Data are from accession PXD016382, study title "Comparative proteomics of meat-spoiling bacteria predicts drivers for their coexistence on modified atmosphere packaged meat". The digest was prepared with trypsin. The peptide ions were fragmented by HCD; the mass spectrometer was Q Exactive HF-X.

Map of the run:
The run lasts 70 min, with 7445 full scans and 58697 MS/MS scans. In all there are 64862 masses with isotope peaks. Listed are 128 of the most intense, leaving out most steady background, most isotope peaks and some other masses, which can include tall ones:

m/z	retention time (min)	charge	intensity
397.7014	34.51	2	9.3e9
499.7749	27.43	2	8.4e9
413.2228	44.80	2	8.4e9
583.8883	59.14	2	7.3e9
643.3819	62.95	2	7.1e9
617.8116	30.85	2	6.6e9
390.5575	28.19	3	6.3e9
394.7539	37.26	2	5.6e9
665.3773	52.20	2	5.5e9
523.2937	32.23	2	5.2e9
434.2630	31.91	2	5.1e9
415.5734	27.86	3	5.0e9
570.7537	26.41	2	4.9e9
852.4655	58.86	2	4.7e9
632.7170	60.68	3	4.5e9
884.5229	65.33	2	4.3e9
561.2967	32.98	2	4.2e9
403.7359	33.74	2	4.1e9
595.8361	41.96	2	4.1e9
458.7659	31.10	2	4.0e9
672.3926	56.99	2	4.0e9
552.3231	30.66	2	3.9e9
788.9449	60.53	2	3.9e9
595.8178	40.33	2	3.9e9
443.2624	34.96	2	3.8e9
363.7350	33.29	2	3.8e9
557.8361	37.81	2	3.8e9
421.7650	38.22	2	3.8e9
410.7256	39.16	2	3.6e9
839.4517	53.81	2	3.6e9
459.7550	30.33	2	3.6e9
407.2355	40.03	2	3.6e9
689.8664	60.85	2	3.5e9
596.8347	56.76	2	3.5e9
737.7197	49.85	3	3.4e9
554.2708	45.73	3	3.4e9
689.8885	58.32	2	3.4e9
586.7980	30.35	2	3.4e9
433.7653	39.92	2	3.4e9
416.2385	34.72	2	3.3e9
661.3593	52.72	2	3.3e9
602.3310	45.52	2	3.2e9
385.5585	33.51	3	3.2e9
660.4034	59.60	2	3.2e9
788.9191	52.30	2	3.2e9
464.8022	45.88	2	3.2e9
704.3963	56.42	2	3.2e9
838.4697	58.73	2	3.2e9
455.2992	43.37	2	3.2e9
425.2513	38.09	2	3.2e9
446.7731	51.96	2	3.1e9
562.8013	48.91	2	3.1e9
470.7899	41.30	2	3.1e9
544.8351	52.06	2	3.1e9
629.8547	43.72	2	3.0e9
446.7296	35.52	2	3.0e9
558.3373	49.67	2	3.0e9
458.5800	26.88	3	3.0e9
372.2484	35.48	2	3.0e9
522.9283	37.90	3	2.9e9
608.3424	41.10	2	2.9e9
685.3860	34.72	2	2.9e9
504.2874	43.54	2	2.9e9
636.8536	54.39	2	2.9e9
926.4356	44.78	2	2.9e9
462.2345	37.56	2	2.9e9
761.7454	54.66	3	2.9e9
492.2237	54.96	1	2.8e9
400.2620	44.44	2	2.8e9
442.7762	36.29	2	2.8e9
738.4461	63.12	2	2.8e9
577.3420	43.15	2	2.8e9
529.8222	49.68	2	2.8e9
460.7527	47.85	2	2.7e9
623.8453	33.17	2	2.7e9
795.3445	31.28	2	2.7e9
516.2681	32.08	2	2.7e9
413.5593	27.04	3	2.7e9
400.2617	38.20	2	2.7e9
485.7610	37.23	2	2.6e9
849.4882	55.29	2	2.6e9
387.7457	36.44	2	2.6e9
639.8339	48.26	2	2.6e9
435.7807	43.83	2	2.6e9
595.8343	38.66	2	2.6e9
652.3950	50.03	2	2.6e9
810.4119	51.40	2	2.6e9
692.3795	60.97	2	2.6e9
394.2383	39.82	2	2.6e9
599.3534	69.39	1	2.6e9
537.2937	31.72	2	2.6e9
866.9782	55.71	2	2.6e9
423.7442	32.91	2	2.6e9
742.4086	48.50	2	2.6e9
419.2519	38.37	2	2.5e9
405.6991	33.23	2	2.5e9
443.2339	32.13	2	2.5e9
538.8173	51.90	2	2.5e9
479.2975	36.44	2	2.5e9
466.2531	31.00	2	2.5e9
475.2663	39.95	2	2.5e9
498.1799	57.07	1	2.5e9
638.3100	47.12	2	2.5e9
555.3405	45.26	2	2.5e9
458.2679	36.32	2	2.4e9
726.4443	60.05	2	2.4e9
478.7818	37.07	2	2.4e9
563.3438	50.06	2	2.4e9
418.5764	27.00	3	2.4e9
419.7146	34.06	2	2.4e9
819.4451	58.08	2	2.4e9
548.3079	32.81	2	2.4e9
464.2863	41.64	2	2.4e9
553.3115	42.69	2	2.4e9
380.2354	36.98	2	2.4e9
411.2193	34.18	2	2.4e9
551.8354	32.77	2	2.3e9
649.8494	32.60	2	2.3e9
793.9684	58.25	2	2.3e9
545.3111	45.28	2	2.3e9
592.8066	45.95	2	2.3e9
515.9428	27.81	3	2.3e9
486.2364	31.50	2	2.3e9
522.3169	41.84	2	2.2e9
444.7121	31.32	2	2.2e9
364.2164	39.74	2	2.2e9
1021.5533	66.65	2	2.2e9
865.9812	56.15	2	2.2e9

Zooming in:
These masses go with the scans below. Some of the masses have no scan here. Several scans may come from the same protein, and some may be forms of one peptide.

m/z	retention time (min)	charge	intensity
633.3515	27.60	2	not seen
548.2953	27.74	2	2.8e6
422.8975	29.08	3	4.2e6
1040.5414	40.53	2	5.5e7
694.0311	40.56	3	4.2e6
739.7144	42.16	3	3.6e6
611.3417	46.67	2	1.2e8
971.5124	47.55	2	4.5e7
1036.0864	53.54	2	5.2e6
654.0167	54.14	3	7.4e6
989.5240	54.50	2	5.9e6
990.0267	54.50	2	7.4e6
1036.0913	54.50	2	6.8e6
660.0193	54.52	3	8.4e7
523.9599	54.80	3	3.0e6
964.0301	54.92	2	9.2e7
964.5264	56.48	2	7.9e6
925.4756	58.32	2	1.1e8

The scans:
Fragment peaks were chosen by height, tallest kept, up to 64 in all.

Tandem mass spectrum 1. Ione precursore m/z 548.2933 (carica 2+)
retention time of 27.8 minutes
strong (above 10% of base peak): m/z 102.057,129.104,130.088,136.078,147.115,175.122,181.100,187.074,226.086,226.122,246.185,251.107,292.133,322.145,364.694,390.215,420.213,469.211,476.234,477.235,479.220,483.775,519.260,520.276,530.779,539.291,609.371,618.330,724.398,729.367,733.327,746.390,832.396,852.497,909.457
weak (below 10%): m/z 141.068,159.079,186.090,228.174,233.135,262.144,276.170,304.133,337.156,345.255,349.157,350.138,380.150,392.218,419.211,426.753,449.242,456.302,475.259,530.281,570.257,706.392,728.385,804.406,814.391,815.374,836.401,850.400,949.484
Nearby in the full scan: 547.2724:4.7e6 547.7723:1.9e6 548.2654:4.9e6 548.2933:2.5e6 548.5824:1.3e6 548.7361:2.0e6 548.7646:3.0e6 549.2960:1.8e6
Ranking:
  ENKDTYVVK [99%]
Source protein: Endopeptidase p60 (CNY62_03815, A0A1D2L2U8)
Annotation: prec-H2O++ = 539.291, imm. Y = 136.078, y1-H2O+ = 129.104, y1+ = 147.115, y2+ = 246.185, y1-NH3+ = 130.088, y6+ = 724.398, y5+ = 609.371, b4-H2O+ = 469.211, y8++ = 483.775, b7-H2O+ = 832.396, y7+ = 852.497, b6-H2O+ = 733.327, a1+ = 102.057, b2-H2O+ = 226.086, internal DTYV = 479.220, y7++ = 426.753, y3+ = 345.255, b5-H2O+ = 570.257, y2-H2O+ = 228.174, internal DTY = 380.150, y8-NH3++ = 475.259, b7+ = 850.400, y6-H2O+ = 706.392, b8+ = 949.484

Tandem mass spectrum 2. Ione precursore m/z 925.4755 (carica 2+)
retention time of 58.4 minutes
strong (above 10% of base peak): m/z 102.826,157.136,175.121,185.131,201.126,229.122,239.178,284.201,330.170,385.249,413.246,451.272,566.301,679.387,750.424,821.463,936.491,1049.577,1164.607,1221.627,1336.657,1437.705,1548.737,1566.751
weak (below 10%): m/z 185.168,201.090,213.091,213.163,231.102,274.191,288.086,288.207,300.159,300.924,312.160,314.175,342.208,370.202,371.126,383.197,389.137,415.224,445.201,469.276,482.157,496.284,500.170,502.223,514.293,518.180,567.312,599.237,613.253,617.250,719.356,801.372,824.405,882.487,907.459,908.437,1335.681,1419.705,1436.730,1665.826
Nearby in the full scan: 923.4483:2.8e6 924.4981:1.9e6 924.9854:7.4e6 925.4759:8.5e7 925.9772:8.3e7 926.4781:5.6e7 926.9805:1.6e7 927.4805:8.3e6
Ranking:
  ALVETN(deam)GDIDAAIDYLR [99%]
Source protein: Elongation factor Ts (tsf, A0A1D2K631)
Annotation: b2+ = 185.131, y8+ = 936.491, y13+ = 1437.705, y12+ = 1336.657, b3+ = 284.201, y7+ = 821.463, a2+ = 157.136, y11+ = 1221.627, y4+ = 566.301, internal VE = 229.122, y3+ = 451.272, y9+ = 1049.577, y14+ = 1566.751, y6+ = 750.424, y5+ = 679.387, y1+ = 175.121, y10+ = 1164.607, b4+ = 413.246, a4+ = 385.249, internal VE-CO = 201.126, internal VET = 330.170, y14-H2O+ = 1548.737, y13++ = 719.356, y2+ = 288.207, y15-H2O++ = 824.405, b5+ = 514.293, internal N(deam)GD = 288.086, internal LV = 213.163, y15+ = 1665.826, internal TN(deam)GD = 389.137, b5-H2O+ = 496.284, b8+ = 801.372, internal VET-H2O = 312.160, y13-H2O+ = 1419.705, internal IDA = 300.159, internal ET = 231.102, internal LVE = 342.208, internal ET-H2O = 213.091, internal LV-CO = 185.168, internal VETN(deam) = 445.201

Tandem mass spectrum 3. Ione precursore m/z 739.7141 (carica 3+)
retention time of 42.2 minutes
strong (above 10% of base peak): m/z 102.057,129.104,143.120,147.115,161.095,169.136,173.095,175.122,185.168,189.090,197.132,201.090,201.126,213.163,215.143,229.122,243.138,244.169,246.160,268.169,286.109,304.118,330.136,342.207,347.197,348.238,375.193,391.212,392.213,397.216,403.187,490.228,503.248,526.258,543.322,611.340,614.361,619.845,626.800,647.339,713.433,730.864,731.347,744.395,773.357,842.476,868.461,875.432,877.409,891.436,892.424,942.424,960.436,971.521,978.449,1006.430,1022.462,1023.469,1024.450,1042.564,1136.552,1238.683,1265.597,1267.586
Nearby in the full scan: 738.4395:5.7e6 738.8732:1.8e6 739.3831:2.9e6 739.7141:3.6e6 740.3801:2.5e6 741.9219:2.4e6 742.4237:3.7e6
Ranking:
  TSDVSTSAQTPVAEEVAPVAEK selected as M+1 [99%]
Source protein: Endopeptidase p60 (CNY62_03815, A0A1D2L2U8)
Annotation: y5+ = 543.322, y6+ = 614.361, y10+ = 1042.564, b3+ = 304.118, y7+ = 713.433, y8+ = 842.476, y9+ = 971.521, y12++ = 619.845, y12+ = 1238.683, internal PVA = 268.169, b2+ = 189.090, internal PVAE = 397.216, y3+ = 347.197, y1+ = 147.115, b4+ = 403.187, a4+ = 375.193, b10+ = 978.449, a2+ = 161.095, y1-H2O+ = 129.104, b10-H2O+ = 960.436, b3-H2O+ = 286.109, b9+ = 877.409, imm. E = 102.057, internal PVAEE = 526.258, internal AEE = 330.136

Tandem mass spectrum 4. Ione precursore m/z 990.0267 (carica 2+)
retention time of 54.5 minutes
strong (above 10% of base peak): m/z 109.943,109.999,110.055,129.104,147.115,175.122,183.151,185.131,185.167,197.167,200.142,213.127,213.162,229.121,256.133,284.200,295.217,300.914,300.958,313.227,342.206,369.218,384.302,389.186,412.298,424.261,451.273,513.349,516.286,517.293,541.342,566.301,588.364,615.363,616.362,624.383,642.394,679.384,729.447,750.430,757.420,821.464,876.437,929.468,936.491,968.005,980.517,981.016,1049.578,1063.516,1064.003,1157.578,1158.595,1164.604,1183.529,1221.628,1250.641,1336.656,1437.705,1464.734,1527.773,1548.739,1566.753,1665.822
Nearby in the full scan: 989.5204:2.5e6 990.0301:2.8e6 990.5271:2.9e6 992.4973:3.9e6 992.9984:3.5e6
Ranking:
  KALVETN(deam)GDIDAAIDYLR selected as M+1 [90%]
Source protein: Elongation factor Ts (tsf, A0A1D2K631)
Annotation: y11+ = 1221.628, b4+ = 412.298, y12+ = 1336.656, y13+ = 1437.705, y3+ = 451.273, b7+ = 757.420, y7+ = 821.464, y14+ = 1566.753, b5+ = 541.342, b3+ = 313.227, prec-NH3++ = 981.016, b6+ = 642.394, prec-H2O++ = 980.517, y1+ = 175.122, y9+ = 1049.578, a4+ = 384.302, y4+ = 566.301, y15+ = 1665.822, y8+ = 936.491, b9+ = 929.468, b3-H2O+ = 295.217, b11+ = 1157.578, internal AL = 185.131, b2+ = 200.142, internal LV-CO = 185.167, internal LV = 213.162, y9-H2O++ = 516.286, b6-H2O+ = 624.383, y10+ = 1164.604, y6+ = 750.430, internal ALV = 284.200, y14-H2O+ = 1548.739, y5+ = 679.384, internal VE = 229.121, b15+ = 1527.773, a5+ = 513.349, internal LVE = 342.206

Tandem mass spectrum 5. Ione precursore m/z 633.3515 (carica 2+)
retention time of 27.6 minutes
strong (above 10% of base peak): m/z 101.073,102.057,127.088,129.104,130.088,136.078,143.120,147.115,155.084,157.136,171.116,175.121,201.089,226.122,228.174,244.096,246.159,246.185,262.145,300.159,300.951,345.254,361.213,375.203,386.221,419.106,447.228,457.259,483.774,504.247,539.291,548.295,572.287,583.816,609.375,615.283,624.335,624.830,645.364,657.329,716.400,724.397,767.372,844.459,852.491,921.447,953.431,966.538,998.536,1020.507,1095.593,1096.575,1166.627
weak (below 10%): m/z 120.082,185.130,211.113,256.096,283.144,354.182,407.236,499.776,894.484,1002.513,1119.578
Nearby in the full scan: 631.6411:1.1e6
Against scan 1, this peptide measures about 170.12 Da heavier. Shared peaks include scan 1's y1+, y2+, y3+, y5+, y6+, y7+ and y8++. Moved by the same mass: that scan's b7+ to 1020.507 (b9+ here), b8+ to 1119.578 (b10+ here).
Ranking:
  VAENKDTYVVK [99%]
Source protein: Endopeptidase p60 (CNY62_03815, A0A1D2L2U8)
Annotation: y1+ = 147.115, y1-H2O+ = 129.104, y10++ = 583.816, b2+ = 171.116, y2+ = 246.185, a2+ = 143.120, y9-H2O++ = 539.291, y1-NH3+ = 130.088, y6+ = 724.397, y8++ = 483.774, b8+ = 921.447, y9+ = 1095.593, y8+ = 966.538, y9++ = 548.295, y5+ = 609.375, b9+ = 1020.507, prec-NH3++ = 624.830, y7+ = 852.491, imm. E = 102.057, imm. Y = 136.078, prec-H2O++ = 624.335, b3+ = 300.159, y2-H2O+ = 228.174, internal AE = 201.089, y10+ = 1166.627, y3+ = 345.254, b6+ = 657.329, internal EN = 244.096, b9-H2O+ = 1002.513, b10+ = 1119.578

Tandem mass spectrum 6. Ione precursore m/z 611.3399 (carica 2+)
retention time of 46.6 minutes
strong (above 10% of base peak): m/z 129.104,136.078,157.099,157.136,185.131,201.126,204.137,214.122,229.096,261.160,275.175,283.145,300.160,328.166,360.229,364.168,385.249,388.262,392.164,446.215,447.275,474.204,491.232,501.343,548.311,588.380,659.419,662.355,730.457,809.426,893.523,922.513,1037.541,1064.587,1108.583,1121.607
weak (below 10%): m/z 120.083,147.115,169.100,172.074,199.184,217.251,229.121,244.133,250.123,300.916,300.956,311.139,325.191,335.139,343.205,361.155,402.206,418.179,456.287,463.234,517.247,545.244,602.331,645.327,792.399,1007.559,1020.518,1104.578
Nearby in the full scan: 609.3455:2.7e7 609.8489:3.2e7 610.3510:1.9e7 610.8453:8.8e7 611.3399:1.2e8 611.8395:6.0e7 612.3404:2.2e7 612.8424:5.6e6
Ranking:
  IADLFNTSVNK [90%]
Source protein: Endopeptidase p60 (CNY62_03815, A0A1D2L2U8)
Annotation: b3+ = 300.160, y9+ = 1037.541, y7+ = 809.426, a2+ = 157.136, b2+ = 185.131, y10+ = 1108.583, y6+ = 662.355, y1-H2O+ = 129.104, y2+ = 261.160, y8+ = 922.513, internal DL-CO = 201.126, y5+ = 548.311, y3+ = 360.229, y1+ = 147.115, prec-H2O++ = 602.331, internal DL = 229.121, imm. F = 120.083, y9-NH3+ = 1020.518, internal NTSV = 402.206, y6-NH3+ = 645.327, y3-NH3+ = 343.205, y2-NH3+ = 244.133, y7-NH3+ = 792.399
Probably mixed in: VGGNYAASLLAGK, 2+, precursor 610.84. Ions: b2+ = 157.099, y2+ = 204.137, b3+ = 214.122, y3+ = 275.175, b4+ = 328.166, y4+ = 388.262, b5+ = 491.232, y6+ = 588.380, y7+ = 659.419, y8+ = 730.457, y9+ = 893.523, y11+ = 1064.587, y12+ = 1121.607

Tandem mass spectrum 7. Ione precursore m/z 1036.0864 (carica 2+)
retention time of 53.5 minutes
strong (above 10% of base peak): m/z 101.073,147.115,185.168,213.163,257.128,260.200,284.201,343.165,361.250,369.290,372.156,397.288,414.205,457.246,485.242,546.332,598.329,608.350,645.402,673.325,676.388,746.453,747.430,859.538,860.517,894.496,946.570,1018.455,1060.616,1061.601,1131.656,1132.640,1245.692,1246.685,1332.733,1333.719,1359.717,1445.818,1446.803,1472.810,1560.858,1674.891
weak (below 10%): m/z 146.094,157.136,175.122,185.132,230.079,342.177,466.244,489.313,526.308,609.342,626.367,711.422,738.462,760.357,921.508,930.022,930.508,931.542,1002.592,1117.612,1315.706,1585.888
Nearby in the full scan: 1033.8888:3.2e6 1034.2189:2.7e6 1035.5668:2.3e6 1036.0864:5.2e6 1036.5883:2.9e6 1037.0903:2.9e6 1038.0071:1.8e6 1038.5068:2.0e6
Ranking:
  LVALNNLSN(deam)ANSLTVGQTLK [55%]
  LVALNNLSNAN(deam)SLTVGQTLK [35%]
  LVALNN(deam)LSNANSLTVGQTLK [5%]
These differ only in where the modification sits.
Source protein: Endopeptidase p60 (CNY62_03815, A0A1D2L2U8)
Annotation (best match): b3+ = 284.201, y5+ = 546.332, y13+ = 1333.719, b2+ = 213.163, y7+ = 746.453, y9+ = 946.570, a2+ = 185.168, y12+ = 1246.685, y16+ = 1674.891, y6+ = 645.402, y3+ = 361.250, y14+ = 1446.803, y8+ = 859.538, a4+ = 369.290, y10+ = 1060.616, y11+ = 1131.656, b6-NH3+ = 608.350, y17++ = 894.496, imm. Q = 101.073, b4+ = 397.288, y1+ = 147.115, y2+ = 260.200, y15+ = 1560.858, internal AL = 185.132, internal AL-CO = 157.136, y13-H2O+ = 1315.706, b7+ = 738.462, y4+ = 489.313

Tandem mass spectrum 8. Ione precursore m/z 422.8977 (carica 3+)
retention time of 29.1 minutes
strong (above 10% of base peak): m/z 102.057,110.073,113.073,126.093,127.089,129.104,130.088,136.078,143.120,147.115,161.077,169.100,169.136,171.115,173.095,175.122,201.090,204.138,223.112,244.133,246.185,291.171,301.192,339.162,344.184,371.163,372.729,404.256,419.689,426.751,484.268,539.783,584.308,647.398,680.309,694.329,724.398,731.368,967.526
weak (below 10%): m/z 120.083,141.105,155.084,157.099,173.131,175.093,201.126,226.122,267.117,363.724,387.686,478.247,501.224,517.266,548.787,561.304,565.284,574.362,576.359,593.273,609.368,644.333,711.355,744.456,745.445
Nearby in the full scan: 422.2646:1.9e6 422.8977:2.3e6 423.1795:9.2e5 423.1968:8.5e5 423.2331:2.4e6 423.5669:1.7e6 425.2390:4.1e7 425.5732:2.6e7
Compared with scan 5, this peptide measures about 0.98 Da heavier. The peaks in common include that scan's b2+, y1+, y2+, y5+ and y6+. Shifted by that mass, divided by the ion's charge: that scan's y8+ to 967.526, y8++ to 484.268, y9++ to 548.787, y10++ to 584.308.
Ranking:
  VAEN(deam)KDTYVVK [99%]
Source protein: Endopeptidase p60 (CNY62_03815, A0A1D2L2U8)
Annotation: y1-H2O+ = 129.104, imm. Y = 136.078, y1+ = 147.115, a2+ = 143.120, y8++ = 484.268, y1-NH3+ = 130.088, y10++ = 584.308, b2+ = 171.115, y9-H2O++ = 539.783, y2+ = 246.185, y6+ = 724.398, y8+ = 967.526, y7++ = 426.751, imm. E = 102.057, y9++ = 548.787, y3++ = 173.131, y5+ = 609.368

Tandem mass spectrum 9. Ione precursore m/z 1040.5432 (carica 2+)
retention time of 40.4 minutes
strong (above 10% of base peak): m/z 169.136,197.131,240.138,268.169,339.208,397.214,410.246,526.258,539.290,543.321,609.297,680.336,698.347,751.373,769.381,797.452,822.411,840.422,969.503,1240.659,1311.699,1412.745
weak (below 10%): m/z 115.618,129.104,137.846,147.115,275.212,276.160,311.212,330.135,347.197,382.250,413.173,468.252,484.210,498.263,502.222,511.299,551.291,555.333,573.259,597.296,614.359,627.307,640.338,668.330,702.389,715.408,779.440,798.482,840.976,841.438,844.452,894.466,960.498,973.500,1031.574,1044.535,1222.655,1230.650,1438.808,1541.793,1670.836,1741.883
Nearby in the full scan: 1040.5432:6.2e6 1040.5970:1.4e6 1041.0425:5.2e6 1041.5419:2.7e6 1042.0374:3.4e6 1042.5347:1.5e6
Ranking:
  AAPVAEETAPVAEETAPVAEK [99%]
Source protein: Endopeptidase p60 (CNY62_03815, A0A1D2L2U8)
Annotation: y12+ = 1240.659, y5+ = 543.321, y13+ = 1311.699, internal PVAE = 397.214, internal PVAEE = 526.258, internal APV = 268.169, y14+ = 1412.745, b8+ = 769.381, b9-H2O+ = 822.411, y19++ = 969.503, internal PV-CO = 169.136, b4+ = 339.208, b9+ = 840.422, b5+ = 410.246, internal PV = 197.131, b6+ = 539.290, b3+ = 240.138, b8-H2O+ = 751.373, y10+ = 1044.535, internal PVAEET = 627.307, b7+ = 668.330, y15+ = 1541.793, y3+ = 347.197, y6+ = 614.359, y16+ = 1670.836, y9+ = 973.500, a4+ = 311.212, y7+ = 715.408, y8+ = 844.452, y17+ = 1741.883, a5+ = 382.250, y19-H2O++ = 960.498, y1-H2O+ = 129.104, internal AEE = 330.135, y1+ = 147.115, y2+ = 276.160, a7+ = 640.338, y12-H2O+ = 1222.655

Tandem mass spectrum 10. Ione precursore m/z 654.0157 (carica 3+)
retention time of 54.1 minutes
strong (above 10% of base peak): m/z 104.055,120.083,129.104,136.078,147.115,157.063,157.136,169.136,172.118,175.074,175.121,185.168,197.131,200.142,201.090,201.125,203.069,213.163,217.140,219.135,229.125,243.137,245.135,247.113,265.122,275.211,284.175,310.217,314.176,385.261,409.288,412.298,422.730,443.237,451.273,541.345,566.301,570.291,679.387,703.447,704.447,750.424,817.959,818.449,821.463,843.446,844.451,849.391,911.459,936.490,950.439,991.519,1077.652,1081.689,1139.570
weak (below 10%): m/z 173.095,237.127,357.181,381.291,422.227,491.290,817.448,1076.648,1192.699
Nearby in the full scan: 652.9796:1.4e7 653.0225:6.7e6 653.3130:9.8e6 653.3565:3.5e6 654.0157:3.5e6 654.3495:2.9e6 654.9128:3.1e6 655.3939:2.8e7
Against scan 2, the neutral mass is about 110.09 Da heavier. Recurring here: scan 2's y1+, y3+, y4+, y5+, y6+, y7+ and y8+. Moved by the same mass: that scan's b8+ to 911.459 (b9+ here).
Ranking:
  KALVETN(-nh3)GDIDAAIDYLR [70%]
Source protein: Elongation factor Ts (tsf, A0A1D2K631), if the peptide is right
Annotation: y4+ = 566.301, y5+ = 679.387, b9+ = 911.459, y6+ = 750.424, imm. Y = 136.078, y3+ = 451.273, y7+ = 821.463, y8+ = 936.490, b4+ = 412.298, y1+ = 175.121, b11+ = 1139.570, b5+ = 541.345, b2+ = 200.142, b11++ = 570.291

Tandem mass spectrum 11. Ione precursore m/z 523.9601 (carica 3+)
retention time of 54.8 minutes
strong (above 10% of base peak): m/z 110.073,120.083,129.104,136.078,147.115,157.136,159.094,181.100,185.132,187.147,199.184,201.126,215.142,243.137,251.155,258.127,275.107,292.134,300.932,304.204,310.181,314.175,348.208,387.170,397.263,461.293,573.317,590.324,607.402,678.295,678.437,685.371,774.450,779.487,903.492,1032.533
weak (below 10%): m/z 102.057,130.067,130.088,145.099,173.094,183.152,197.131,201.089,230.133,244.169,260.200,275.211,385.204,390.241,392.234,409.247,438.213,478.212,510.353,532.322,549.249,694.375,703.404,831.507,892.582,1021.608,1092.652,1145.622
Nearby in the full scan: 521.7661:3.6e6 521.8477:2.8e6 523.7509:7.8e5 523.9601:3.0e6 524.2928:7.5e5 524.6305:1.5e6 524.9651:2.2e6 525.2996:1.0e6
Ranking:
  YQWAELTAPLHLK [99%]
Source protein: GNAT family N-acetyltransferase (CNY62_04560, A0A1D2KTP5)
Annotation: imm. Y = 136.078, y5+ = 607.402, b2+ = 292.134, internal LT = 215.142, y5++ = 304.204, y7+ = 779.487, y6+ = 678.437, internal EL = 243.137, y1-H2O+ = 129.104, y1+ = 147.115, imm. W = 159.094, y3+ = 397.263, imm. H = 110.073, b5+ = 678.295, internal WAE = 387.170, internal LT-CO = 187.147, internal PLH = 348.208, internal WA = 258.127, internal PLHL = 461.293, internal LH = 251.155, b2-NH3+ = 275.107, internal LT-H2O = 197.131, y8+ = 892.582, internal WA-CO = 230.133, b4+ = 549.249, imm. E = 102.057, y4+ = 510.353, internal AE = 201.089, internal TA = 173.094, y2+ = 260.200, internal TA-CO = 145.099, b3+ = 478.212, y1-NH3+ = 130.088, y9+ = 1021.608, y10+ = 1092.652, y7++ = 390.241
Probably mixed in: ALEIIEEALAEDKK, 3+, precursor 524.63. Ions: b2+ = 185.132, y2+ = 275.211, b3+ = 314.175, y5+ = 590.324, y6+ = 703.404, y8+ = 903.492, y9+ = 1032.533, y10+ = 1145.622

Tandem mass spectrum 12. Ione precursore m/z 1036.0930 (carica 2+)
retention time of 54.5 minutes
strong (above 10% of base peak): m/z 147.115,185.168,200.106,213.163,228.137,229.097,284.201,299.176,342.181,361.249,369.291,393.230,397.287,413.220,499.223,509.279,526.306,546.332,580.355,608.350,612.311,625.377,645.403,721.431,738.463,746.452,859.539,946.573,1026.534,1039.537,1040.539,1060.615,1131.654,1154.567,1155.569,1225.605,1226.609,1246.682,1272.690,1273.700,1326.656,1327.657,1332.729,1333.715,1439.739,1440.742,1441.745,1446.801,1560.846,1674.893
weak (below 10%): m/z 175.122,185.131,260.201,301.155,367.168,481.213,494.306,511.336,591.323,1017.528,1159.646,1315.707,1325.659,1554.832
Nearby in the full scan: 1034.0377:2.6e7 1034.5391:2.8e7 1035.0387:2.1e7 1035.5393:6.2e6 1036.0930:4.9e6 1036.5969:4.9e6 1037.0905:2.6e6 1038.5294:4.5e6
Ranking:
  LVALNNLSN(deam)ANSLTVGQTLK [99%]
Source protein: Endopeptidase p60 (CNY62_03815, A0A1D2L2U8)
Annotation: y13+ = 1333.715, b3+ = 284.201, y5+ = 546.332, y12+ = 1246.682, b2+ = 213.163, y7+ = 746.452, y10+ = 1060.615, b6-NH3+ = 608.350, y6+ = 645.403, a2+ = 185.168, y14+ = 1446.801, internal LNN = 342.181, y11+ = 1131.654, y16+ = 1674.893, y3+ = 361.249, y9+ = 946.573, b6+ = 625.377, b7-NH3+ = 721.431, y15+ = 1560.846, b7+ = 738.463, a4+ = 369.291, internal LN = 228.137, y1+ = 147.115, internal ALNN = 413.220, internal ALN = 299.176, b4+ = 397.287, y8+ = 859.539, internal NN = 229.097, y2+ = 260.201, b5+ = 511.336, b5-NH3+ = 494.306, y13-H2O+ = 1315.707, internal AL = 185.131

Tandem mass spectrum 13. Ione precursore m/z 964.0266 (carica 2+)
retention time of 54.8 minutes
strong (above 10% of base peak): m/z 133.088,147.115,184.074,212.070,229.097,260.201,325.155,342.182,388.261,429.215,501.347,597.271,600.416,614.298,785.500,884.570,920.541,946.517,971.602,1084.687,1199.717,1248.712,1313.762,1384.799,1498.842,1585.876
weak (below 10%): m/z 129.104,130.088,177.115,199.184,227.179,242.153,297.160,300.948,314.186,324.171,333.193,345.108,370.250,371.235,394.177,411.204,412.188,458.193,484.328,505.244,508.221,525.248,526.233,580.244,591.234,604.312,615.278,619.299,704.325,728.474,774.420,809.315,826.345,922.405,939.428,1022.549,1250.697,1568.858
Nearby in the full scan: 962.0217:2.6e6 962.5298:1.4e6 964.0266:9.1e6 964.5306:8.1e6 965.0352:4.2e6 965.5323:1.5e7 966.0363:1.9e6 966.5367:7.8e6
Ranking:
  NNLSNANDLSVGQVLQLK [99%]
Source protein: Endopeptidase p60 (CNY62_03815, A0A1D2L2U8)
Annotation: b2+ = 229.097, y7+ = 785.500, b3+ = 342.182, y9+ = 971.602, y4+ = 501.347, y12+ = 1313.762, y15+ = 1585.876, y8+ = 884.570, y2+ = 260.201, y3+ = 388.261, y10+ = 1084.687, y11+ = 1199.717, y13+ = 1384.799, b6+ = 614.298, b6-NH3+ = 597.271, y5+ = 600.416, y14+ = 1498.842, b2-NH3+ = 212.070, b3-NH3+ = 325.155, y1+ = 147.115, b4+ = 429.215, y3-H2O+ = 370.250, y3-NH3+ = 371.235, b4-NH3+ = 412.188, y1-H2O+ = 129.104, b4-H2O+ = 411.204, b9-NH3+ = 939.428, y1-NH3+ = 130.088, y6+ = 728.474, a3+ = 314.186, b5-NH3+ = 526.233, b5-H2O+ = 525.248, b8-NH3+ = 826.345, y15-NH3+ = 1568.858, internal LQ = 242.153, b3-H2O+ = 324.171

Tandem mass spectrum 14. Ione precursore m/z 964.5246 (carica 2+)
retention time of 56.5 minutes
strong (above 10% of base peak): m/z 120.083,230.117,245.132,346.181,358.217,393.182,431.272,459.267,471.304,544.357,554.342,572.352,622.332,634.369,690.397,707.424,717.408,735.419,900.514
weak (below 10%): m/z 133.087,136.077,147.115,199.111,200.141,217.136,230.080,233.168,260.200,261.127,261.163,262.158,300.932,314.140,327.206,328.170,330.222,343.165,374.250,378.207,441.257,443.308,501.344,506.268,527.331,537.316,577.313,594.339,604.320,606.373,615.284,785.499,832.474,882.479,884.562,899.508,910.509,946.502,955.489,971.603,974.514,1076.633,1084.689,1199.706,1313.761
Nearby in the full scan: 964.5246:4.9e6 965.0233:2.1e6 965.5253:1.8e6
Relative to scan 13, the neutral mass is about 1.00 Da heavier. Shared peaks include scan 13's y2+, y4+, y7+, y8+, y9+, y10+, y11+ and y12+. Moved by the same mass: that scan's b6+ to 615.284.
Ranking:
  NN(deam)LSNANDLSVGQVLQLK [85%]
  N(deam)NLSNANDLSVGQVLQLK [5%]
These differ only in where the modification sits.
Source protein: Endopeptidase p60 (CNY62_03815, A0A1D2L2U8)
Annotation (best match): y9+ = 971.603, y7+ = 785.499, b2+ = 230.080, y12+ = 1313.761, y1+ = 147.115, y4+ = 501.344, b3+ = 343.165, b6+ = 615.284, y10+ = 1084.689, y2+ = 260.200, y8+ = 884.562, y11+ = 1199.706

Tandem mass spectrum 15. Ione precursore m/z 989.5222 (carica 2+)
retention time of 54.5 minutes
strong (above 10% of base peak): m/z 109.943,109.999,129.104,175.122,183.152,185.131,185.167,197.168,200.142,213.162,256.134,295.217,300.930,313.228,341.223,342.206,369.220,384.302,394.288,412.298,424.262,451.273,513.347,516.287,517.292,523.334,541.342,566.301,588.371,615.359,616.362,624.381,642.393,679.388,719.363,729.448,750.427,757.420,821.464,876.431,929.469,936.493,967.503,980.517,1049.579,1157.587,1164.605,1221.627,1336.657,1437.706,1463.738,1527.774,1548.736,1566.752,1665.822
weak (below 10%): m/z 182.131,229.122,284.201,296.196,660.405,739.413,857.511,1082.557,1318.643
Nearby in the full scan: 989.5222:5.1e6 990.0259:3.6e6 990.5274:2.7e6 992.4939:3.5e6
Against scan 2, the neutral mass is about 128.09 Da heavier. Recurring here: scan 2's y9+, y10+, y11+, y12+, y13+, y13++, y14+ and y15+. Shifted by that mass: that scan's b2+ to 313.228 (b3+ here), b3+ to 412.298 (b4+ here), b4+ to 541.342 (b5+ here), b5+ to 642.393 (b6+ here), b8+ to 929.469 (b9+ here).
Ranking:
  KALVETN(deam)GDIDAAIDYLR [99%]
Source protein: Elongation factor Ts (tsf, A0A1D2K631)
Annotation: y11+ = 1221.627, y13+ = 1437.706, y12+ = 1336.657, y3+ = 451.273, b4+ = 412.298, y14+ = 1566.752, b7+ = 757.420, y7+ = 821.464, b5+ = 541.342, prec-H2O++ = 980.517, b3+ = 313.228, b6+ = 642.393, y9+ = 1049.579, y15+ = 1665.822, y1+ = 175.122, a4+ = 384.302, y8+ = 936.493, y4+ = 566.301, b11+ = 1157.587, b3-H2O+ = 295.217, b9+ = 929.469, y9-H2O++ = 516.287, b2+ = 200.142, b15+ = 1527.774, internal AL = 185.131, y6+ = 750.427, y10+ = 1164.605, a5+ = 513.347, internal LV = 213.162, y14-H2O+ = 1548.736, y5+ = 679.388, b6-H2O+ = 624.381, internal LV-CO = 185.167, y13++ = 719.363, internal LVE = 342.206, b5-H2O+ = 523.334, b4-H2O+ = 394.288, internal VE = 229.122, internal ALV = 284.201, y12-H2O+ = 1318.643, b7-H2O+ = 739.413, b2-H2O+ = 182.131

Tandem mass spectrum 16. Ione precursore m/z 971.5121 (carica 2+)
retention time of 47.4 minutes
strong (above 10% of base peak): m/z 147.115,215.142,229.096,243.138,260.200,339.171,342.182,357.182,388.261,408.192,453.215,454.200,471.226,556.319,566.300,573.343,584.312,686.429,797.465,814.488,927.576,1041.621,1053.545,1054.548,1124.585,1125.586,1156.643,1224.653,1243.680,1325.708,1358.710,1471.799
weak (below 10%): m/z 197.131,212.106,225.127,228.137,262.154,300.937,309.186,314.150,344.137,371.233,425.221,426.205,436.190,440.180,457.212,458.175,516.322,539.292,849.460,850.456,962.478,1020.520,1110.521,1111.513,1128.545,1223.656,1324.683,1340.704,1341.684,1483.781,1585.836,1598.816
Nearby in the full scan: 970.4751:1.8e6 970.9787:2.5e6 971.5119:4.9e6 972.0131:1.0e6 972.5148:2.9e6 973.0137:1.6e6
Ranking:
  EINNLDSDNIQIGQQLK [99%]
Source protein: Endopeptidase p60 (CNY62_03815, A0A1D2L2U8)
Annotation: y5+ = 573.343, y12+ = 1358.710, y6+ = 686.429, y7+ = 814.488, y11+ = 1243.680, internal NN = 229.096, b5-H2O+ = 566.300, b5+ = 584.312, b4+ = 471.226, y7-NH3+ = 797.465, a2+ = 215.142, y9+ = 1041.621, b4-H2O+ = 453.215, b4-NH3+ = 454.200, b3-H2O+ = 339.171, y10+ = 1156.643, y8+ = 927.576, y2+ = 260.200, y3+ = 388.261, y13+ = 1471.799, internal INN = 342.182, b2+ = 243.138, y1+ = 147.115, y5-NH3+ = 556.319, b3+ = 357.182, b2-H2O+ = 225.127, y12-NH3+ = 1341.684, internal NNLD = 457.212, b10-NH3+ = 1111.513, b10-H2O+ = 1110.521, y4+ = 516.322, internal GQQ = 314.150, y3-NH3+ = 371.233, y14+ = 1585.836, internal IN = 228.137, y12-H2O+ = 1340.704

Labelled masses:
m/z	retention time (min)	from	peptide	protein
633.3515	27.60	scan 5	VAENKDTYVVK	Endopeptidase p60 (A0A1D2L2U8)
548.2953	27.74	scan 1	ENKDTYVVK	Endopeptidase p60 (A0A1D2L2U8)
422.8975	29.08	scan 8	VAEN(deam)KDTYVVK	Endopeptidase p60 (A0A1D2L2U8)
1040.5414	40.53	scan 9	AAPVAEETAPVAEETAPVAEK	Endopeptidase p60 (A0A1D2L2U8)
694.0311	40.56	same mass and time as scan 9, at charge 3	AAPVAEETAPVAEETAPVAEK	Endopeptidase p60 (A0A1D2L2U8)
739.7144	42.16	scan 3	TSDVSTSAQTPVAEEVAPVAEK selected as M+1	Endopeptidase p60 (A0A1D2L2U8)
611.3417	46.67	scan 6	IADLFNTSVNK	Endopeptidase p60 (A0A1D2L2U8)
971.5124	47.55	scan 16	EINNLDSDNIQIGQQLK	Endopeptidase p60 (A0A1D2L2U8)
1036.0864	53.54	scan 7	LVALNNLSN(deam)ANSLTVGQTLK (site uncertain)	Endopeptidase p60 (A0A1D2L2U8)
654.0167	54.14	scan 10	KALVETN(-nh3)GDIDAAIDYLR (uncertain)	tsf, if the peptide is right
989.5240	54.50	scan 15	KALVETN(deam)GDIDAAIDYLR	tsf
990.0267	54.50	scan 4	KALVETN(deam)GDIDAAIDYLR selected as M+1	tsf
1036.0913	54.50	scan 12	LVALNNLSN(deam)ANSLTVGQTLK	Endopeptidase p60 (A0A1D2L2U8)
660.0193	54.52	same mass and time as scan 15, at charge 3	KALVETN(deam)GDIDAAIDYLR	tsf
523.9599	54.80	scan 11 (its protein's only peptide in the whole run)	YQWAELTAPLHLK	GNAT family N-acetyltransferase (A0A1D2KTP5) (rests on one peptide)
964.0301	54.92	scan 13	NNLSNANDLSVGQVLQLK	Endopeptidase p60 (A0A1D2L2U8)
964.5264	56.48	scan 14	NN(deam)LSNANDLSVGQVLQLK (site uncertain)	Endopeptidase p60 (A0A1D2L2U8)
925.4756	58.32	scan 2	ALVETN(deam)GDIDAAIDYLR	tsf

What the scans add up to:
- Scans 1, 3, 5, 6, 7, 8, 9, 12, 13, 14 and 16: 8 peptides of Endopeptidase p60 (CNY62_03815, A0A1D2L2U8). These scans cover residues 54-81, 135-156, 171-191, 245-255, 333-352 and 417-434 of its 593 residues.
- Scans 2, 4 and 15: 2 peptides of Elongation factor Ts (tsf, A0A1D2K631). These scans cover residues 25-42 of its 294 residues. Scan 10 may belong here too.